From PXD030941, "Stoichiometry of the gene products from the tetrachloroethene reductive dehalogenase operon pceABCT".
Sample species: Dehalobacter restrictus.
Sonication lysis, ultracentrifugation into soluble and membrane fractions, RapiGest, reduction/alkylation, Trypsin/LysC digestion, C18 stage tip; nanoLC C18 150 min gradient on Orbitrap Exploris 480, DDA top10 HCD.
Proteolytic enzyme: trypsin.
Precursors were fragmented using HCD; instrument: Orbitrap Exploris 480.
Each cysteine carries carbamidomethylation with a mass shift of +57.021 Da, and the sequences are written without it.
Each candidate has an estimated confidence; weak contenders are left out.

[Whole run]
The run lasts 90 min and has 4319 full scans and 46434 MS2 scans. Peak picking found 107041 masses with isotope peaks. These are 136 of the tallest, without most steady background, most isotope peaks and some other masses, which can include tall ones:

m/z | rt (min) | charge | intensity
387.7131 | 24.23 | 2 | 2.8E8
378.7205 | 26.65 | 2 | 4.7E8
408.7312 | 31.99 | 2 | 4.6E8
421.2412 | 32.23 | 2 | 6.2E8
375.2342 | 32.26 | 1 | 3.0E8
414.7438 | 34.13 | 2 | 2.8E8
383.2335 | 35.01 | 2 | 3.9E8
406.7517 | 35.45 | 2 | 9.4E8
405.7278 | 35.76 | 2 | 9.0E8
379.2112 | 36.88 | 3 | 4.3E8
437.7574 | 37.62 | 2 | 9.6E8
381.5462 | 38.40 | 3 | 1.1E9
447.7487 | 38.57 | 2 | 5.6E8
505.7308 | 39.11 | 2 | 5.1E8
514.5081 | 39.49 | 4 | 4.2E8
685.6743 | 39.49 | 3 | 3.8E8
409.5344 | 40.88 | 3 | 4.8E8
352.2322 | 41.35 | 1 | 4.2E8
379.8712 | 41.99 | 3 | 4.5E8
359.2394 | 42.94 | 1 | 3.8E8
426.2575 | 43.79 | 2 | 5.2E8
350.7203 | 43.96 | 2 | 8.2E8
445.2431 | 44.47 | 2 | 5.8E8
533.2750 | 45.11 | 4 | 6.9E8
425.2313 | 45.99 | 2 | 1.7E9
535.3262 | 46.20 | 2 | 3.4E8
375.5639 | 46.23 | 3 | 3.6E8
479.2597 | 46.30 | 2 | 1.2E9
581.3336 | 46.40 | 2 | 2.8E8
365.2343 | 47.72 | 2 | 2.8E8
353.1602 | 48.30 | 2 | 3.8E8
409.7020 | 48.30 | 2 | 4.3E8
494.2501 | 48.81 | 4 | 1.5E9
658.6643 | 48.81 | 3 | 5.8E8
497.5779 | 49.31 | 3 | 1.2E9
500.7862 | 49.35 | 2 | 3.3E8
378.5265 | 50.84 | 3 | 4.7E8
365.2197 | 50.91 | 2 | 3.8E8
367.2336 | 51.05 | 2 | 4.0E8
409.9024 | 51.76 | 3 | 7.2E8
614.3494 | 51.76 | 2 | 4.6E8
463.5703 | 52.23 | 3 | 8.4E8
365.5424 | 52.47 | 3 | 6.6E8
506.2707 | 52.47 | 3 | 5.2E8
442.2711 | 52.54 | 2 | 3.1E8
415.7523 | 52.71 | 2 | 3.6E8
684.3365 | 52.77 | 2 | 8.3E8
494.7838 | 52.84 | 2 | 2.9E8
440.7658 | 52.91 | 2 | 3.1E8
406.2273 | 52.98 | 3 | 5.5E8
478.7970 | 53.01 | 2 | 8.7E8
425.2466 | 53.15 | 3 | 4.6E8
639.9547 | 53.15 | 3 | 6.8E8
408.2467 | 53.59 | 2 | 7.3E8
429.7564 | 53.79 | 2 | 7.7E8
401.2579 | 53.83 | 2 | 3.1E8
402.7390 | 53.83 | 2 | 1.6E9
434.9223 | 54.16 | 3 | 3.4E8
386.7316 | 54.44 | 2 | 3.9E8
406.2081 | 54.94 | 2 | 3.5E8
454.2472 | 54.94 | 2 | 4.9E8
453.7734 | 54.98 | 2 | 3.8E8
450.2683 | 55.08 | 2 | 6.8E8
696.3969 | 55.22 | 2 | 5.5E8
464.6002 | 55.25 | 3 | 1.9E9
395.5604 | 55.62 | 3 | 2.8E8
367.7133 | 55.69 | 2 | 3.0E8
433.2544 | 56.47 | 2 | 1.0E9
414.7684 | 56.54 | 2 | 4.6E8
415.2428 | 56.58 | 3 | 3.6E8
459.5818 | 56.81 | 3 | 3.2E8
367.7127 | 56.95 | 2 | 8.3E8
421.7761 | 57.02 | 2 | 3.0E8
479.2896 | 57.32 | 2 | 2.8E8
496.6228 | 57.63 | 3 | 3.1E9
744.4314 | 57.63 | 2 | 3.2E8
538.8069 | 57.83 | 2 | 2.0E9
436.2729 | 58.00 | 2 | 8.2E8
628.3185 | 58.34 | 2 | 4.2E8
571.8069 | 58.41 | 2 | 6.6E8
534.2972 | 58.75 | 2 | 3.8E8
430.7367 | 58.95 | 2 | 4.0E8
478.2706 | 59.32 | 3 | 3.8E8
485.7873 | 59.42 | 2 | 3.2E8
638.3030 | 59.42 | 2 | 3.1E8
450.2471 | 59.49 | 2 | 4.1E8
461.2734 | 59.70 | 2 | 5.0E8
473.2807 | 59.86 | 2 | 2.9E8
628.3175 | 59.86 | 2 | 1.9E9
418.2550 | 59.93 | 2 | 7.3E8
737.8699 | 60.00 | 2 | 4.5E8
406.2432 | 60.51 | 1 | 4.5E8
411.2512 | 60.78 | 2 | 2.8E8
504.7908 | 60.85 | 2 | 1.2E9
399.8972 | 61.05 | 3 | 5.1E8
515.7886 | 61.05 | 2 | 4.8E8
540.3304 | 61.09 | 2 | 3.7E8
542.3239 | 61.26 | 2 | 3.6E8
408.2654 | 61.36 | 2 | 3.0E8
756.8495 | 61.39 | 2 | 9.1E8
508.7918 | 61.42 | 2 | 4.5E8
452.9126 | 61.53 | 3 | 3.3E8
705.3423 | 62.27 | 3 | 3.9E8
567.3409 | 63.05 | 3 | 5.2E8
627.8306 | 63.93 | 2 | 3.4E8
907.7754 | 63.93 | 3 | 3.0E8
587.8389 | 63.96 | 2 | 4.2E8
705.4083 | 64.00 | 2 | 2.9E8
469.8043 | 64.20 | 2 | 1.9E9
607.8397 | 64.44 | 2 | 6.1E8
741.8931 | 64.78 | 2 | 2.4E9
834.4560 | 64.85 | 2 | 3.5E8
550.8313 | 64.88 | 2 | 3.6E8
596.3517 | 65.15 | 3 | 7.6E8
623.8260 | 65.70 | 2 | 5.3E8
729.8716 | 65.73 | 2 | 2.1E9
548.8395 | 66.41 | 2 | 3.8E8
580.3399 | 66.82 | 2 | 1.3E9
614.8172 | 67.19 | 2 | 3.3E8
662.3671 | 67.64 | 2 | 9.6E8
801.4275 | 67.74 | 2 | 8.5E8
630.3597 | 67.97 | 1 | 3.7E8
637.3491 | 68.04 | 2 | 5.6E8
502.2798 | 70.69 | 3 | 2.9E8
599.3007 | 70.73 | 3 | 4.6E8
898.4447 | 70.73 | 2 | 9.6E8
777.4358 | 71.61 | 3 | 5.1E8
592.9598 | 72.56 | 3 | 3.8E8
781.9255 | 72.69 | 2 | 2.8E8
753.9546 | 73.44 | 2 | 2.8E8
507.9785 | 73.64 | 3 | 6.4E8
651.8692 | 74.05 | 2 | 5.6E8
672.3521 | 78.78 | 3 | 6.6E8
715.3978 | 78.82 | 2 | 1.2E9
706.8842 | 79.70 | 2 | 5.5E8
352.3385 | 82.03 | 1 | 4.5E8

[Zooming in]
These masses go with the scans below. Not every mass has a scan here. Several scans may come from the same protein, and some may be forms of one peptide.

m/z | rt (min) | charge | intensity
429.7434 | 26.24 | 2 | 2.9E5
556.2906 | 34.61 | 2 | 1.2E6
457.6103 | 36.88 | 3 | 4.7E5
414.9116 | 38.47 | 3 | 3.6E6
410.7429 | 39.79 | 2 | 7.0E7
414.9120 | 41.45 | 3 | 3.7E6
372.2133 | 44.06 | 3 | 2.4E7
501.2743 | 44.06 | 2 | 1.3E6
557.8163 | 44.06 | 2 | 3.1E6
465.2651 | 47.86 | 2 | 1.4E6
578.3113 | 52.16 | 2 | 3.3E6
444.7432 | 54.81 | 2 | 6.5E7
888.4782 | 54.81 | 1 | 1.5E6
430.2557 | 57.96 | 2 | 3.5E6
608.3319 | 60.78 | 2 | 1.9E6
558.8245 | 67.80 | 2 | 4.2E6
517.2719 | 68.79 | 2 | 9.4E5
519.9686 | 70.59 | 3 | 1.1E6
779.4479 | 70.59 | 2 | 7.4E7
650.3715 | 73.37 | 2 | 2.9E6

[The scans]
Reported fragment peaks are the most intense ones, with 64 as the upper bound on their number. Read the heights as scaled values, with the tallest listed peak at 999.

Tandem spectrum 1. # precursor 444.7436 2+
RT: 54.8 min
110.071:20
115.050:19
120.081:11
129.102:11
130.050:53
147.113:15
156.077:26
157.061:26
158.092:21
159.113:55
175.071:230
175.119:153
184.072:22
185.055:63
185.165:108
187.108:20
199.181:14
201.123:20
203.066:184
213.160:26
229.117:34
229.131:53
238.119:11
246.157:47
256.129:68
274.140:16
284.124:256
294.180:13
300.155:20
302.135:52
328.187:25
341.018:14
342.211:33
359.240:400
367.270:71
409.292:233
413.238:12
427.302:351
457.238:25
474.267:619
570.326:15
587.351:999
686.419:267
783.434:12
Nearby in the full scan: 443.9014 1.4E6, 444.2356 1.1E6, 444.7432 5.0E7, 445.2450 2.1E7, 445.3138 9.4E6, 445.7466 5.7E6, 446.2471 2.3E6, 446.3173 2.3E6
Peptide candidates: {"DSVIDLAR": "almost certain, 99%"}
Protein: Branched-chain-amino-acid aminotransferase (ilvE, A0A857DHK8)
Ions assigned:
m/z 587.351: y(5)
m/z 474.267: y(4)
m/z 359.240: y(3)
m/z 686.419: y(6)
m/z 284.124: b(3)-H2O
m/z 175.071: a(2)
m/z 203.066: b(2)
m/z 175.119: y(1)
m/z 185.165: int(VI-CO)
m/z 185.055: b(2)-H2O
m/z 159.113: int(SV-CO)
m/z 229.131: y(2)-NH3
m/z 302.135: b(3)
m/z 246.157: y(2)
m/z 229.117: int(ID)
m/z 342.211: y(3)-NH3
m/z 213.160: int(VI)
m/z 457.238: y(4)-NH3
m/z 328.187: int(VID)
m/z 158.092: y(1)-NH3
m/z 300.155: int(DLA)
m/z 201.123: int(ID-CO)
m/z 187.108: int(SV)
m/z 274.140: a(3)
m/z 570.326: y(5)-NH3
m/z 294.180: y(5)²⁺
m/z 413.238: int(IDLA)

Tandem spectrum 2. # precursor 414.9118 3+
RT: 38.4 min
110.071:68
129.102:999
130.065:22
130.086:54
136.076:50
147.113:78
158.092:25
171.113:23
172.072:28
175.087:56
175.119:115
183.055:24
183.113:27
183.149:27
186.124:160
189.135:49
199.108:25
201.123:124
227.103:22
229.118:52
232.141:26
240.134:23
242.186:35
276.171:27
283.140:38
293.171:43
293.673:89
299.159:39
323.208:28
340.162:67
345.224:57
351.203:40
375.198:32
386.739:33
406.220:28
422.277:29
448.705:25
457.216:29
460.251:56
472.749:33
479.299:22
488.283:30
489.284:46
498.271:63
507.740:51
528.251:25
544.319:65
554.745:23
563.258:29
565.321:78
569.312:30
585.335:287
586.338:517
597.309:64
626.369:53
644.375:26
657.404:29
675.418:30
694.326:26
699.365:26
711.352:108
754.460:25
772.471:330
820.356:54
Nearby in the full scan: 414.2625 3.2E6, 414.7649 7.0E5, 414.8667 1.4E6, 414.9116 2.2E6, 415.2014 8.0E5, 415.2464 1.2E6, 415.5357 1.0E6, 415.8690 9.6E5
Peptide candidates: {"IGDGKPGPVFKK": "highly likely, 90%"}
Protein: Branched-chain-amino-acid aminotransferase (ilvE, A0A857DHK8)
Ions assigned:
m/z 129.102: y(1)-H2O
m/z 772.471: y(7)
m/z 147.113: y(1)
m/z 565.321: y(11)²⁺
m/z 130.086: y(1)-NH3
m/z 386.739: y(7)²⁺
m/z 675.418: y(6)
m/z 422.277: y(3)
m/z 171.113: b(2)
m/z 479.299: y(9)²⁺

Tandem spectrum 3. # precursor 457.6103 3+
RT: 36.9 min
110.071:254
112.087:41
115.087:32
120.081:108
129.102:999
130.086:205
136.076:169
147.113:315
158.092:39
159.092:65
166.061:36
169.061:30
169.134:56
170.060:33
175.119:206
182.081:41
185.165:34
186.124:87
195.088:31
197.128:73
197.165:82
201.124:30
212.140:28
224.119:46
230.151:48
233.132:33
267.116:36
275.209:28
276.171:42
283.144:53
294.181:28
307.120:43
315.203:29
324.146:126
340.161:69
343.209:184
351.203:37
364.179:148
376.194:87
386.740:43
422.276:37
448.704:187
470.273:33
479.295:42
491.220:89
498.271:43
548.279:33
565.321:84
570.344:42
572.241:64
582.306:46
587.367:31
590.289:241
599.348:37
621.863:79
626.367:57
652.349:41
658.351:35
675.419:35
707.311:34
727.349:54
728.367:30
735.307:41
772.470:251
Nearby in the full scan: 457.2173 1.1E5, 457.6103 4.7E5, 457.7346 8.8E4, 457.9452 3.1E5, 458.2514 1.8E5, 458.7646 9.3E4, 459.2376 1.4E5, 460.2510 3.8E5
Against scan 2, the neutral mass is about 128.10 Da heavier. Recurring here: scan 2's y(1), y(3), y(6), y(7), y(7)²⁺, y(9)²⁺ and y(11)²⁺.
Peptide candidates: {"KIGDGKPGPVFKK": "almost certain, 99%"}
Protein: Branched-chain-amino-acid aminotransferase (ilvE, A0A857DHK8)
Ions assigned:
m/z 129.102: y(1)-H2O
m/z 147.113: y(1)
m/z 772.470: y(7)
m/z 130.086: y(1)-NH3
m/z 120.081: F immonium
m/z 565.321: y(11)²⁺
m/z 621.863: y(12)²⁺
m/z 626.367: int(PGPVFK)
m/z 498.271: int(PGPVF)
m/z 386.740: y(7)²⁺
m/z 479.295: y(9)²⁺
m/z 599.348: b(6)
m/z 422.276: y(3)
m/z 351.203: int(PGPV)
m/z 675.419: y(6)
m/z 275.209: y(2)

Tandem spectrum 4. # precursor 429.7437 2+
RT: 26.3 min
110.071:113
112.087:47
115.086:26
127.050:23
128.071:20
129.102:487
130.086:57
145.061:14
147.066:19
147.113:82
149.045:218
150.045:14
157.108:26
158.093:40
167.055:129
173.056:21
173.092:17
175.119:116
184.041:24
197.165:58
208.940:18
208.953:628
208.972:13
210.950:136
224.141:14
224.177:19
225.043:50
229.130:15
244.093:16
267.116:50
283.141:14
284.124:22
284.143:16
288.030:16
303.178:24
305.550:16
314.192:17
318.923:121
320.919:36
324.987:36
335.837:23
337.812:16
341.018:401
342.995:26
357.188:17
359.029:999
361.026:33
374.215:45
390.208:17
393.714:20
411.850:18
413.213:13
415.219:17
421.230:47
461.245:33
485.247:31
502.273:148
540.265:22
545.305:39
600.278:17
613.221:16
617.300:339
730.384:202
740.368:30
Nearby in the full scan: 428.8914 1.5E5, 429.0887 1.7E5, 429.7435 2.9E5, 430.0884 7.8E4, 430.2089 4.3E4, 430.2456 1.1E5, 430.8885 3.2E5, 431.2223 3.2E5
Peptide candidates: {"KIDQAGAR": "almost certain, 98%"}
Protein: Chromosome partition protein Smc (smc, A0A857DN89)
Ions assigned:
m/z 617.300: y(6)
m/z 730.384: y(7)
m/z 502.273: y(5)
m/z 175.119: y(1)
m/z 112.087: R-NH3 immonium
m/z 421.230: prec-NH3²⁺
m/z 374.215: y(4)
m/z 158.093: y(1)-NH3
m/z 485.247: y(5)-NH3
m/z 157.108: y(1)-H2O
m/z 303.178: y(3)
m/z 224.177: b(2)-H2O
m/z 600.278: y(6)-NH3
m/z 357.188: y(4)-NH3
m/z 229.130: y(2)-NH3

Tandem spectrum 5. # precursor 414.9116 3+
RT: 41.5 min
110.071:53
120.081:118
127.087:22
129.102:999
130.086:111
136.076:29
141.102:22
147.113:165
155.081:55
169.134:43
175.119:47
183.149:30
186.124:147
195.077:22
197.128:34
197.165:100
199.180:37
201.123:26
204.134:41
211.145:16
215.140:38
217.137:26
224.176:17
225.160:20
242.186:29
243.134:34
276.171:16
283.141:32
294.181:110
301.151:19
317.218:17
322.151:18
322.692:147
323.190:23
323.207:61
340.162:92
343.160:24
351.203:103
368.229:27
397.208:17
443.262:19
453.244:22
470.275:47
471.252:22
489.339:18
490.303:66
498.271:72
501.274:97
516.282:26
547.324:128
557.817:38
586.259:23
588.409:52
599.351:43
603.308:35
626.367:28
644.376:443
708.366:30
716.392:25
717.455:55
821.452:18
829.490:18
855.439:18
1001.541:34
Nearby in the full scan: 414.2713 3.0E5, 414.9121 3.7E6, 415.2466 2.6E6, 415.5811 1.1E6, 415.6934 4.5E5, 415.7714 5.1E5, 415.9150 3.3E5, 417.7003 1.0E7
Relative to scan 3, the neutral mass is about 128.10 Da lighter. Shared peaks include that scan's b(6) and y(1). Shifted by that mass, divided by the ion's charge: that scan's y(3) to 294.181 (y(2) here), y(6) to 547.324 (y(5) here), y(7) to 644.376 (y(6) here), y(7)²⁺ to 322.692 (y(6)²⁺ here), y(11)²⁺ to 501.274 (y(10)²⁺ here).
Peptide candidates: {"KIGDGKPGPVFK": "almost certain, 99%"}
Protein: Branched-chain-amino-acid aminotransferase (ilvE, A0A857DHK8)
Ions assigned:
m/z 129.102: y(1)-H2O
m/z 644.376: y(6)
m/z 147.113: y(1)
m/z 322.692: y(6)²⁺
m/z 547.324: y(5)
m/z 120.081: F immonium
m/z 130.086: y(1)-NH3
m/z 294.181: y(2)
m/z 351.203: int(PGPV)
m/z 501.274: y(10)²⁺
m/z 498.271: int(PGPVF)
m/z 490.303: y(4)
m/z 599.351: b(6)
m/z 557.817: y(11)²⁺
m/z 1001.541: y(10)
m/z 197.128: y(3)²⁺
m/z 242.186: b(2)
m/z 343.160: int(IGDG)
m/z 453.244: b(5)-H2O
m/z 471.252: b(5)
m/z 141.102: b(3)-H2O²⁺
m/z 225.160: b(2)-NH3
m/z 443.262: a(5)
m/z 301.151: int(DGK)
m/z 829.490: y(8)
m/z 224.176: b(2)-H2O
m/z 397.208: b(4)-NH3
m/z 276.171: y(2)-H2O

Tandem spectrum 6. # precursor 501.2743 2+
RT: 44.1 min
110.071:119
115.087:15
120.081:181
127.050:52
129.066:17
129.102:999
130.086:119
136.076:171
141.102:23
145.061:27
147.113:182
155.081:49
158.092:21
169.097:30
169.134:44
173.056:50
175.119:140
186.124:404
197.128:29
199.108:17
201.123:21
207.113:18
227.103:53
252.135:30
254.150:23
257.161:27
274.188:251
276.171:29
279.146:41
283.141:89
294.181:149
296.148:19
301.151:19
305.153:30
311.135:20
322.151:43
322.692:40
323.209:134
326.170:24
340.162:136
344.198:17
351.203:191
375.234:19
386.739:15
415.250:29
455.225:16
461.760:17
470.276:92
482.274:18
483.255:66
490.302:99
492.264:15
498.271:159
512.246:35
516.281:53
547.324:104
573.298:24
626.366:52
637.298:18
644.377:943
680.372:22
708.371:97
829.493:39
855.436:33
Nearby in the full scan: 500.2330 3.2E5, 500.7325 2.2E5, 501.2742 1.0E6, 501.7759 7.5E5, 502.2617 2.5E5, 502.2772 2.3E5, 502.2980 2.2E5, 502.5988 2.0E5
Compared with scan 5, the neutral mass is about 241.18 Da lighter. Recurring here: scan 5's y(1), y(2), y(4), y(5), y(6), y(6)²⁺ and y(8).
Peptide candidates: {"GDGKPGPVFK": "almost certain, 99%"}
Protein: Branched-chain-amino-acid aminotransferase (ilvE, A0A857DHK8)
Ions assigned:
m/z 129.102: y(1)-H2O
m/z 644.377: y(6)
m/z 351.203: int(PGPV)
m/z 147.113: y(1)
m/z 120.081: F immonium
m/z 498.271: int(PGPVF)
m/z 294.181: y(2)
m/z 340.162: b(4)-H2O
m/z 130.086: y(1)-NH3
m/z 547.324: y(5)
m/z 490.302: y(4)
m/z 708.371: b(8)
m/z 173.056: b(2)
m/z 322.692: y(6)²⁺
m/z 829.493: y(8)
m/z 512.246: b(6)
m/z 855.436: b(9)
m/z 305.153: b(7)²⁺
m/z 252.135: int(PGP)
m/z 415.250: y(8)²⁺
m/z 276.171: y(2)-H2O
m/z 145.061: a(2)
m/z 254.150: int(GPV)
m/z 680.372: a(8)
m/z 301.151: int(DGK)
m/z 296.148: b(7)-H2O²⁺
m/z 344.198: int(PVF)
m/z 455.225: b(5)
m/z 386.739: y(7)²⁺
m/z 492.264: prec-H2O²⁺

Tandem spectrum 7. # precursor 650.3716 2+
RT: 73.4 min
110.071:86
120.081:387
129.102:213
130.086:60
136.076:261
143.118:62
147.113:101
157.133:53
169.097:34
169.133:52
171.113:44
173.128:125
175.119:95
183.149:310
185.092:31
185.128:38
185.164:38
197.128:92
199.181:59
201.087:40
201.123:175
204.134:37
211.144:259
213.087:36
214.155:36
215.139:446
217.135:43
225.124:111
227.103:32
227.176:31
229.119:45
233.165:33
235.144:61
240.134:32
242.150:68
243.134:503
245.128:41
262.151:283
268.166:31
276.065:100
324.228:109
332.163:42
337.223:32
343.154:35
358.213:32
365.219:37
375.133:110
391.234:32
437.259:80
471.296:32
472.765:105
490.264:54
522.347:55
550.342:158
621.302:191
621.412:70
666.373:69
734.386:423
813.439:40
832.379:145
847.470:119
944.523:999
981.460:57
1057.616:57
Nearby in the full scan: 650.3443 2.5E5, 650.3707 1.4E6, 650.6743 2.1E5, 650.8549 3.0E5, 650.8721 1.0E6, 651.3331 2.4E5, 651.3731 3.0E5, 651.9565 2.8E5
Peptide candidates: {"ELIPIIMLDSR": "almost certain, 99%"}
Protein: Branched-chain-amino-acid aminotransferase (ilvE, A0A857DHK8)
Ions assigned:
m/z 944.523: y(8)
m/z 243.134: b(2)
m/z 215.139: a(2)
m/z 734.386: y(6)
m/z 183.149: int(IP-CO)
m/z 262.151: y(2)
m/z 211.144: int(IP)
m/z 621.302: y(5)
m/z 201.123: int(LD-CO)
m/z 847.470: y(7)
m/z 225.124: b(2)-H2O
m/z 324.228: int(LIP)
m/z 472.765: y(8)²⁺
m/z 175.119: y(1)
m/z 199.181: int(LI-CO)
m/z 1057.616: y(9)
m/z 490.264: y(4)
m/z 229.119: int(LD)
m/z 358.213: int(IIM)
m/z 227.176: int(LI)

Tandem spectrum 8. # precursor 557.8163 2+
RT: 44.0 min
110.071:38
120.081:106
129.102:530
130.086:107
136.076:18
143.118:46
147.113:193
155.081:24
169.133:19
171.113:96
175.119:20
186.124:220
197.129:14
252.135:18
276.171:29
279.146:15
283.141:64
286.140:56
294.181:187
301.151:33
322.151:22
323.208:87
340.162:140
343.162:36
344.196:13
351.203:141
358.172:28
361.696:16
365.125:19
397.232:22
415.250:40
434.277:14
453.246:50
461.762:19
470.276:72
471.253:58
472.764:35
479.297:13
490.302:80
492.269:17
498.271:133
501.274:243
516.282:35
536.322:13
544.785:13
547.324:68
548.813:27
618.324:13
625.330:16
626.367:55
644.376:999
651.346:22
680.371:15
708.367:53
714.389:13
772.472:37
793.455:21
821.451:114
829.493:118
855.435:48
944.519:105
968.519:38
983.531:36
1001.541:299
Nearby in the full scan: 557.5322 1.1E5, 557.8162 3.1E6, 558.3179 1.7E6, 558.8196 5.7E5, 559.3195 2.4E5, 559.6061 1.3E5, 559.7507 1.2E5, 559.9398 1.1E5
Against scan 6, the neutral mass is about 113.08 Da heavier. The two peak together, so the shorter may have broken off the longer in the ion source. Shared peaks include that scan's y(1), y(2), y(4), y(5), y(6), y(8) and y(8)²⁺. Moved by the same mass, divided by the ion's charge: that scan's b(2) to 286.140 (b(3) here), b(6) to 625.330 (b(7) here), b(7)²⁺ to 361.696 (b(8)²⁺ here), b(8) to 821.451 (b(9) here), b(9) to 968.519 (b(10) here).
Peptide candidates: {"IGDGKPGPVFK": "almost certain, 99%"}
Protein: Branched-chain-amino-acid aminotransferase (ilvE, A0A857DHK8)
Ions assigned:
m/z 644.376: y(6)
m/z 129.102: y(1)-H2O
m/z 1001.541: y(10)
m/z 501.274: y(10)²⁺
m/z 186.124: int(GK)
m/z 147.113: y(1)
m/z 294.181: y(2)
m/z 351.203: int(PGPV)
m/z 498.271: int(PGPVF)
m/z 829.493: y(8)
m/z 821.451: b(9)
m/z 130.086: y(1)-NH3
m/z 120.081: F immonium
m/z 944.519: y(9)
m/z 171.113: b(2)
m/z 490.302: y(4)
m/z 547.324: y(5)
m/z 471.253: b(5)
m/z 286.140: b(3)
m/z 453.246: b(5)-H2O
m/z 143.118: a(2)
m/z 415.250: y(8)²⁺
m/z 968.519: b(10)
m/z 772.472: y(7)
m/z 343.162: b(4)
m/z 983.531: y(10)-H2O
m/z 472.764: y(9)²⁺
m/z 301.151: int(DGK)
m/z 276.171: y(2)-H2O
m/z 358.172: int(GDGK)
m/z 548.813: prec-H2O²⁺
m/z 155.081: int(PG)
m/z 793.455: a(9)
m/z 169.133: int(PV-CO)
m/z 252.135: int(PGP)
m/z 492.269: y(10)-H2O²⁺
m/z 625.330: b(7)
m/z 361.696: b(8)²⁺
m/z 197.129: int(PV)
m/z 344.196: int(PVF)

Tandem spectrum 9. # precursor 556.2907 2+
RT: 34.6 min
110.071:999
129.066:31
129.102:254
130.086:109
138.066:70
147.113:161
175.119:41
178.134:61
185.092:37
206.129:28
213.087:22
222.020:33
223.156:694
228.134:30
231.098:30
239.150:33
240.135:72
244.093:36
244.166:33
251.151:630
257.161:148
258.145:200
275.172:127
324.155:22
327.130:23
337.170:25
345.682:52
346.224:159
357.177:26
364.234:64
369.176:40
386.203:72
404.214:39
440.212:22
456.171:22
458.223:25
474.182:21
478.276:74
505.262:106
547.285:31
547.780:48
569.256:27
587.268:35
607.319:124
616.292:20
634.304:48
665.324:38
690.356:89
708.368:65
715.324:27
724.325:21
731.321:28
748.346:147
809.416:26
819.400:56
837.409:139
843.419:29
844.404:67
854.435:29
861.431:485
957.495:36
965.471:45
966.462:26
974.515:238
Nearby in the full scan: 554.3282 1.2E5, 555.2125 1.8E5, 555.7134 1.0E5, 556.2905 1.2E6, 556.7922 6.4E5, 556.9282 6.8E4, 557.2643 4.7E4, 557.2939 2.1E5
Peptide candidates: {"HLLNETEQK": "almost certain, 99%"}
Protein: Chromosome partition protein Smc (smc, A0A857DN89)
Ions assigned:
m/z 110.071: H immonium
m/z 223.156: a(2)
m/z 251.151: b(2)
m/z 861.431: y(7)
m/z 129.102: y(1)-H2O
m/z 974.515: y(8)
m/z 258.145: y(2)-NH3
m/z 147.113: y(1)
m/z 346.224: b(3)-H2O
m/z 257.161: y(2)-H2O
m/z 748.346: y(6)
m/z 837.409: b(7)
m/z 275.172: y(2)
m/z 607.319: b(5)
m/z 130.086: y(1)-NH3
m/z 505.262: y(4)
m/z 690.356: b(6)-H2O
m/z 478.276: b(4)
m/z 386.203: y(3)-H2O
m/z 844.404: y(7)-NH3
m/z 708.368: b(6)
m/z 364.234: b(3)
m/z 819.400: b(7)-H2O
m/z 345.682: b(6)-H2O²⁺
m/z 634.304: y(5)
m/z 547.780: prec-NH3²⁺
m/z 965.471: b(8)
m/z 404.214: y(3)
m/z 957.495: y(8)-NH3
m/z 244.093: int(NE)
m/z 547.285: prec-H2O²⁺
m/z 231.098: int(ET)
m/z 228.134: int(LN)
m/z 843.419: y(7)-H2O
m/z 731.321: y(6)-NH3
m/z 809.416: a(7)
m/z 357.177: int(LNE)
m/z 458.223: int(LNET)
m/z 213.087: int(ET-H2O)
m/z 474.182: int(NETE)
m/z 616.292: y(5)-H2O

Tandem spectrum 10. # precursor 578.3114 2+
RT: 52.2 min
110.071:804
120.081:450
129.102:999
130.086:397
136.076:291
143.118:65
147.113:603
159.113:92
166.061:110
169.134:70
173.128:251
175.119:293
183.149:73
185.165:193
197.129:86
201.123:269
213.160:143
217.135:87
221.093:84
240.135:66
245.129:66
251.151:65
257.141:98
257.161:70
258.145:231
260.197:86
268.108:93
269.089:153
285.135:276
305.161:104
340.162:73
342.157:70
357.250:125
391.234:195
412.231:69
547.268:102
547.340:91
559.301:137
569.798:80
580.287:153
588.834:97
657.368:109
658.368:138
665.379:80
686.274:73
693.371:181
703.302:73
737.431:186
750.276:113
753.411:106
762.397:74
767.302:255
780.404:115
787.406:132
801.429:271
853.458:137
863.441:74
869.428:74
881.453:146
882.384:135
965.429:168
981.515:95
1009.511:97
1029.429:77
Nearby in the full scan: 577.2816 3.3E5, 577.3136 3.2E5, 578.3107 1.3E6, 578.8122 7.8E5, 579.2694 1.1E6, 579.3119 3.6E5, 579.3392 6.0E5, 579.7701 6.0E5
Peptide candidates: {"RFEFLSTQK": "almost certain, 99%"}
Protein: Chromosome partition protein Smc (smc, A0A857DN89)
Ions assigned:
m/z 129.102: y(1)-H2O
m/z 147.113: y(1)
m/z 120.081: F immonium
m/z 130.086: y(1)-NH3
m/z 258.145: y(2)-NH3
m/z 693.371: b(5)
m/z 580.287: b(4)
m/z 881.453: b(7)
m/z 853.458: a(7)
m/z 780.404: b(6)
m/z 1009.511: b(8)
m/z 981.515: a(8)
m/z 665.379: a(5)
m/z 569.798: prec-NH3²⁺
m/z 863.441: b(7)-H2O
m/z 762.397: b(6)-H2O
m/z 257.161: y(2)-H2O

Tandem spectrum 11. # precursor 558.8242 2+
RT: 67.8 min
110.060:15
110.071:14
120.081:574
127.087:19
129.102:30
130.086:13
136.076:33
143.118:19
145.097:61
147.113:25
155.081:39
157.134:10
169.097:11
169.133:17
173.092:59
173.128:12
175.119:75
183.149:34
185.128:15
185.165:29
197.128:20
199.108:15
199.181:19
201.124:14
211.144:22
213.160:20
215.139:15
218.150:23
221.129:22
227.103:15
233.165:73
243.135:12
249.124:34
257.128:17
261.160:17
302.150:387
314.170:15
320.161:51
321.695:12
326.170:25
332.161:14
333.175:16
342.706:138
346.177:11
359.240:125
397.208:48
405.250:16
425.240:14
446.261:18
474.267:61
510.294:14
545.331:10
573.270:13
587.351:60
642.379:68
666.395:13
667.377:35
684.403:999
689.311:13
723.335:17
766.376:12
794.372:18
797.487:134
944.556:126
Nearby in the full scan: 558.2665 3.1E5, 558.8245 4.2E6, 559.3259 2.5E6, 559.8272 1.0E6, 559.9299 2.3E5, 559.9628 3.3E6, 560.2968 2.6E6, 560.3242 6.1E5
Peptide candidates: {"ATFLPLDAIR": "almost certain, 99%"}
Protein: Chromosome partition protein Smc (smc, A0A857DN89)
Ions assigned:
m/z 684.403: y(6)
m/z 120.081: F immonium
m/z 302.150: b(3)-H2O
m/z 342.706: y(6)²⁺
m/z 797.487: y(7)
m/z 944.556: y(8)
m/z 359.240: y(3)
m/z 175.119: y(1)
m/z 233.165: int(FL-CO)
m/z 145.097: a(2)
m/z 474.267: y(4)
m/z 587.351: y(5)
m/z 173.092: b(2)
m/z 320.161: b(3)
m/z 397.208: int(PLDA)
m/z 155.081: b(2)-H2O
m/z 667.377: y(6)-NH3
m/z 249.124: int(TF)
m/z 183.149: int(LP-CO)
m/z 326.170: int(PLD)
m/z 221.129: int(TF-CO)
m/z 211.144: int(LP)
m/z 261.160: int(FL)
m/z 185.128: int(AI)
m/z 510.294: int(PLDAI)
m/z 666.395: y(6)-H2O
m/z 157.134: int(AI-CO)

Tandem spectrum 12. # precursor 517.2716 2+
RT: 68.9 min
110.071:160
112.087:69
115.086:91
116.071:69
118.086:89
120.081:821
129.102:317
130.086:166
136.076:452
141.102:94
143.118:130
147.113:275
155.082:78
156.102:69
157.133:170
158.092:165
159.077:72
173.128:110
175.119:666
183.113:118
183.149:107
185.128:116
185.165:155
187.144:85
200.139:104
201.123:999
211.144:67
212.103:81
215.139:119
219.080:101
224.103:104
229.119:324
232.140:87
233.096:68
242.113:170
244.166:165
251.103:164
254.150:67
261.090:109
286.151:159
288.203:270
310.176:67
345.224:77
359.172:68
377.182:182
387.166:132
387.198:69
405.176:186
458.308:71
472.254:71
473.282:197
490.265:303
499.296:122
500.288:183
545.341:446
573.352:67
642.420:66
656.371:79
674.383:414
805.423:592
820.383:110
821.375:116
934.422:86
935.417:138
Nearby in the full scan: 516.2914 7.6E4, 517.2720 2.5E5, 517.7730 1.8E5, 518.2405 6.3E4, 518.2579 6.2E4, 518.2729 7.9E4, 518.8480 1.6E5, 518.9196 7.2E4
Peptide candidates: {"DIMESLLGR": "almost certain, 99%"}
Protein: Chromosome partition protein Smc (smc, A0A857DN89)
Ions assigned:
m/z 201.123: a(2)
m/z 175.119: y(1)
m/z 805.423: y(7)
m/z 545.341: y(5)
m/z 674.383: y(6)
m/z 229.119: b(2)
m/z 158.092: y(1)-NH3
m/z 232.140: y(2)
m/z 656.371: y(6)-H2O
m/z 345.224: y(3)
m/z 458.308: y(4)
m/z 112.087: R-NH3 immonium

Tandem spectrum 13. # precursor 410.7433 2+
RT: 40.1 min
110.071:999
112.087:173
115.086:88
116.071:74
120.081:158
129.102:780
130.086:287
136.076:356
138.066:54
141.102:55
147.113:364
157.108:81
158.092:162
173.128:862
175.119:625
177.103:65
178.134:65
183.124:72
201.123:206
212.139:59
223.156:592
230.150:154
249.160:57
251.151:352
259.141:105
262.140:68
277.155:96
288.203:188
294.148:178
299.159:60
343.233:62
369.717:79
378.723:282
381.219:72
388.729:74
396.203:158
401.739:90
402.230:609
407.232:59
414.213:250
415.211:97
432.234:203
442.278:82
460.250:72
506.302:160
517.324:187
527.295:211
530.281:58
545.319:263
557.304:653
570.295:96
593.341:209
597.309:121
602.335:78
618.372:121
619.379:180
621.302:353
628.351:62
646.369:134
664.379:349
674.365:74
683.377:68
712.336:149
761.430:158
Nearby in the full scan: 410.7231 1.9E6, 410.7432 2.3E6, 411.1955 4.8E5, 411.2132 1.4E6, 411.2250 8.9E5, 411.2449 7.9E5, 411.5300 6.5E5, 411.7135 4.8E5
Peptide candidates: {"RAGFLTR": "almost certain, 99%"}
Ions assigned:
m/z 175.119: y(1)
m/z 402.230: prec-NH3²⁺
m/z 664.379: y(6)
m/z 545.319: b(5)
m/z 593.341: y(5)
m/z 432.234: b(4)
m/z 517.324: a(5)
m/z 112.087: R-NH3 immonium
m/z 158.092: y(1)-NH3
m/z 120.081: F immonium
m/z 646.369: b(6)
m/z 618.372: a(6)
m/z 259.141: y(2)-NH3
m/z 415.211: b(4)-NH3
m/z 401.739: prec-H2O²⁺
m/z 157.108: y(1)-H2O
m/z 628.351: b(6)-H2O

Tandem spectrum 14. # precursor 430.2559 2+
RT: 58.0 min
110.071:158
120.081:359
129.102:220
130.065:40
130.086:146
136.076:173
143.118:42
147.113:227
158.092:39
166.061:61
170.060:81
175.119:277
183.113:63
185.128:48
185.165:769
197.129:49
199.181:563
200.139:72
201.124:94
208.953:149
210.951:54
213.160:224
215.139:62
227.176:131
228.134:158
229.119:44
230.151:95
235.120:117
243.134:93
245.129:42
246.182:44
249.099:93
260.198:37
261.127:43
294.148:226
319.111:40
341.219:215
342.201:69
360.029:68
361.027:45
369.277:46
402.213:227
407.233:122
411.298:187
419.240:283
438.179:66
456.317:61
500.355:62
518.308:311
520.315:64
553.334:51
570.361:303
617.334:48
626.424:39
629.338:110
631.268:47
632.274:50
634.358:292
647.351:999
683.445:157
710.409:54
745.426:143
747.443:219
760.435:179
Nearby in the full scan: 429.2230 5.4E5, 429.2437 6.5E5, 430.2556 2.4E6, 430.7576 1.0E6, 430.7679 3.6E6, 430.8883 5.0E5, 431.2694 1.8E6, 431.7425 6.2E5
Peptide candidates: {"VIEVPFR": "almost certain, 98%"}
Protein: 6-carboxy-5,6,7,8-tetrahydropterin synthase (queD, A0A857DLF6)
Ions assigned:
m/z 647.351: y(5)
m/z 185.165: a(2)
m/z 120.081: F immonium
m/z 518.308: y(4)
m/z 419.240: y(3)
m/z 175.119: y(1)
m/z 402.213: y(3)-NH3
m/z 213.160: b(2)
m/z 760.435: y(6)
m/z 629.338: y(5)-H2O
m/z 201.124: int(EV-CO)
m/z 243.134: int(IE)
m/z 342.201: b(3)
m/z 520.315: b(5)-H2O
m/z 215.139: int(IE-CO)
m/z 197.129: int(VP)
m/z 229.119: int(EV)
m/z 245.129: int(PF)
m/z 158.092: y(1)-NH3

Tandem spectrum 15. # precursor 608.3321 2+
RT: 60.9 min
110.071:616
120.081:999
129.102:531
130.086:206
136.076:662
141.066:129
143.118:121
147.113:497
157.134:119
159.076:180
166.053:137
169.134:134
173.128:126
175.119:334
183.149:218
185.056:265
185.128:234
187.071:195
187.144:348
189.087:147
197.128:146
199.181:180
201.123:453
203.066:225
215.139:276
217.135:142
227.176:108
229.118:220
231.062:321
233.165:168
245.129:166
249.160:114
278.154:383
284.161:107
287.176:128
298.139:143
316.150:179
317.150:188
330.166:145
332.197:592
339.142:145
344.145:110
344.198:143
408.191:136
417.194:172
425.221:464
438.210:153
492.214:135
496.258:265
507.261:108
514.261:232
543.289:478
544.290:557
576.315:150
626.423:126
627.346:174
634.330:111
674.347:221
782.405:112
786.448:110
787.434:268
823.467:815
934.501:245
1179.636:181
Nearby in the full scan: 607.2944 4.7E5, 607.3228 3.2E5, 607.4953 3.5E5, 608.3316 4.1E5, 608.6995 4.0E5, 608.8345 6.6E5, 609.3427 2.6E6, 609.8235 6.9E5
Peptide candidates: {"LSDIIAEVEAR": "more likely than not, 75%"}
Protein: Chromosome partition protein Smc (smc, A0A857DN89), if the peptide is right
Ions assigned:
m/z 201.123: b(2)
m/z 175.119: y(1)
m/z 787.434: y(7)
m/z 674.347: y(6)
m/z 316.150: b(3)
m/z 298.139: b(3)-H2O
m/z 173.128: a(2)

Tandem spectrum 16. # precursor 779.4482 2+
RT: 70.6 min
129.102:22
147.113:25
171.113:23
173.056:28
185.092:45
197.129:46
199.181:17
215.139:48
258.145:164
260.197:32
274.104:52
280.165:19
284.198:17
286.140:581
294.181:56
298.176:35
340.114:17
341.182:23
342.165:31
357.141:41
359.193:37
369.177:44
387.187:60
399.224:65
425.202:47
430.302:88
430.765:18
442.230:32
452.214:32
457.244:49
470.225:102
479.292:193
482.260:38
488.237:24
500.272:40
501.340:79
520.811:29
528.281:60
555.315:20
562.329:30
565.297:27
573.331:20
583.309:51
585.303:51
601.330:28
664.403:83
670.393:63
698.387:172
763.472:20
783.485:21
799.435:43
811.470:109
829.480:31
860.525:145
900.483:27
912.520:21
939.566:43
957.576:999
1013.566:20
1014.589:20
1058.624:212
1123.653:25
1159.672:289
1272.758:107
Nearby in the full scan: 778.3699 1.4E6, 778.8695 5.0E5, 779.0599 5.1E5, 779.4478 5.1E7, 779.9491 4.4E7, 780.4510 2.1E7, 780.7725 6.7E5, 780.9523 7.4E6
Peptide candidates: {"DGIITTPPVYAGILK": "almost certain, 99%"}
Protein: Branched-chain-amino-acid aminotransferase (ilvE, A0A857DHK8)
Ions assigned:
m/z 957.576: y(9)
m/z 286.140: b(3)
m/z 1159.672: y(11)
m/z 1058.624: y(10)
m/z 479.292: y(9)²⁺
m/z 258.145: a(3)
m/z 860.525: y(8)
m/z 1272.758: y(12)
m/z 430.302: y(4)
m/z 664.403: y(6)
m/z 501.340: y(5)
m/z 399.224: b(4)
m/z 528.281: int(PPVYA)
m/z 294.181: int(PPV)
m/z 585.303: int(PPVYAG)
m/z 583.309: b(6)-H2O
m/z 457.244: int(PPVY)
m/z 215.139: int(IT)
m/z 197.129: int(PV)
m/z 500.272: b(5)
m/z 482.260: b(5)-H2O
m/z 260.197: y(2)
m/z 520.811: y(10)-H2O²⁺
m/z 601.330: int(PVYAGI)
m/z 173.056: b(2)
m/z 147.113: y(1)
m/z 171.113: int(GI)
m/z 129.102: y(1)-H2O
m/z 763.472: y(7)
m/z 430.765: y(8)²⁺
m/z 284.198: int(GII)

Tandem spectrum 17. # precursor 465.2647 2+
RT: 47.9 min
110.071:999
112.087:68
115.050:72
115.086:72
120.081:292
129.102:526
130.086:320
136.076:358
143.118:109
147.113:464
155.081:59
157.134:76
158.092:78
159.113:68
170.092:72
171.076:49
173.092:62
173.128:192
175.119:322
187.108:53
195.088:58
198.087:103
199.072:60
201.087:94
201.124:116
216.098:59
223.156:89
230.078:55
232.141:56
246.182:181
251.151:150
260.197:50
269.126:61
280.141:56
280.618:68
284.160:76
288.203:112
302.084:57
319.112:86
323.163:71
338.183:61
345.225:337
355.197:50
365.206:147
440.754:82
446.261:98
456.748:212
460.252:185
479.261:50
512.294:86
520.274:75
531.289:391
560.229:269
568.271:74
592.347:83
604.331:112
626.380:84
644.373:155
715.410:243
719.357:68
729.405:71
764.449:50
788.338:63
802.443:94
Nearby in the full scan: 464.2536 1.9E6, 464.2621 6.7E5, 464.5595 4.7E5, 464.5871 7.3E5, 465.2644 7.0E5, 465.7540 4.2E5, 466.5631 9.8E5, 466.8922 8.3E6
Peptide candidates: {"SIHIQGFK": "about even, 60%"}
Protein: Chromosome partition protein Smc (smc, A0A857DN89), if the peptide is right
Ions assigned:
m/z 110.071: H immonium
m/z 129.102: y(1)-H2O
m/z 147.113: y(1)
m/z 130.086: y(1)-NH3
m/z 120.081: F immonium
m/z 456.748: prec-NH3²⁺
m/z 173.128: a(2)
m/z 365.206: y(6)²⁺
m/z 201.124: b(2)
m/z 592.347: y(5)
m/z 729.405: y(6)
m/z 338.183: b(3)
m/z 479.261: y(4)
Apparently also in the isolation window: QSALADIGR (2+), giving y(1) 175.119, b(2) 216.098, y(2) 232.141, y(3) 345.225, y(4) 460.252, y(5) 531.289, y(6) 644.373, y(7) 715.410, y(8) 802.443

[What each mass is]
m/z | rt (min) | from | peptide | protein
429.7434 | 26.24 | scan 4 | KIDQAGAR | smc
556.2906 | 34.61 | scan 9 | HLLNETEQK | smc
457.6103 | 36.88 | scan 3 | KIGDGKPGPVFKK | ilvE
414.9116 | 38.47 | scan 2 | IGDGKPGPVFKK | ilvE
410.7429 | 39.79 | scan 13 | RAGFLTR | -
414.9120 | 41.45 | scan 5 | KIGDGKPGPVFK | ilvE
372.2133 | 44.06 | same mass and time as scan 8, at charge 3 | IGDGKPGPVFK | ilvE
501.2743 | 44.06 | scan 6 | GDGKPGPVFK | ilvE
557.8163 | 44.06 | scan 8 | IGDGKPGPVFK | ilvE
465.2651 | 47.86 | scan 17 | SIHIQGFK (uncertain) | smc, if the peptide is right
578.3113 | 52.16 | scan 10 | RFEFLSTQK | smc
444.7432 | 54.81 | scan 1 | DSVIDLAR | ilvE
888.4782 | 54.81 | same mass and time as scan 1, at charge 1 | DSVIDLAR | ilvE
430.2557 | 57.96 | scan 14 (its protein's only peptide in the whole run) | VIEVPFR | queD (rests on one peptide)
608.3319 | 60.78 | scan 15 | LSDIIAEVEAR (uncertain) | smc, if the peptide is right
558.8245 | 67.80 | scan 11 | ATFLPLDAIR | smc
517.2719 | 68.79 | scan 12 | DIMESLLGR | smc
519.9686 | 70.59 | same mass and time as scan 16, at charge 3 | DGIITTPPVYAGILK | ilvE
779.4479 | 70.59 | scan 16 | DGIITTPPVYAGILK | ilvE
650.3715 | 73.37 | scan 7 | ELIPIIMLDSR | ilvE

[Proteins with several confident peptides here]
- Scans 1, 2, 3, 5, 6, 7, 8 and 16: 8 peptides of Branched-chain-amino-acid aminotransferase (ilvE, A0A857DHK8). These scans cover residues 193-207, 212-219 and 249-272 of its 288 residues.
- Scans 4, 9, 10, 11 and 12: 5 peptides of Chromosome partition protein Smc (smc, A0A857DN89). These scans cover residues 491-498, 585-594, 626-634, 786-794 and 1010-1018 of its 1197 residues. Scans 15 and 17 may belong here too.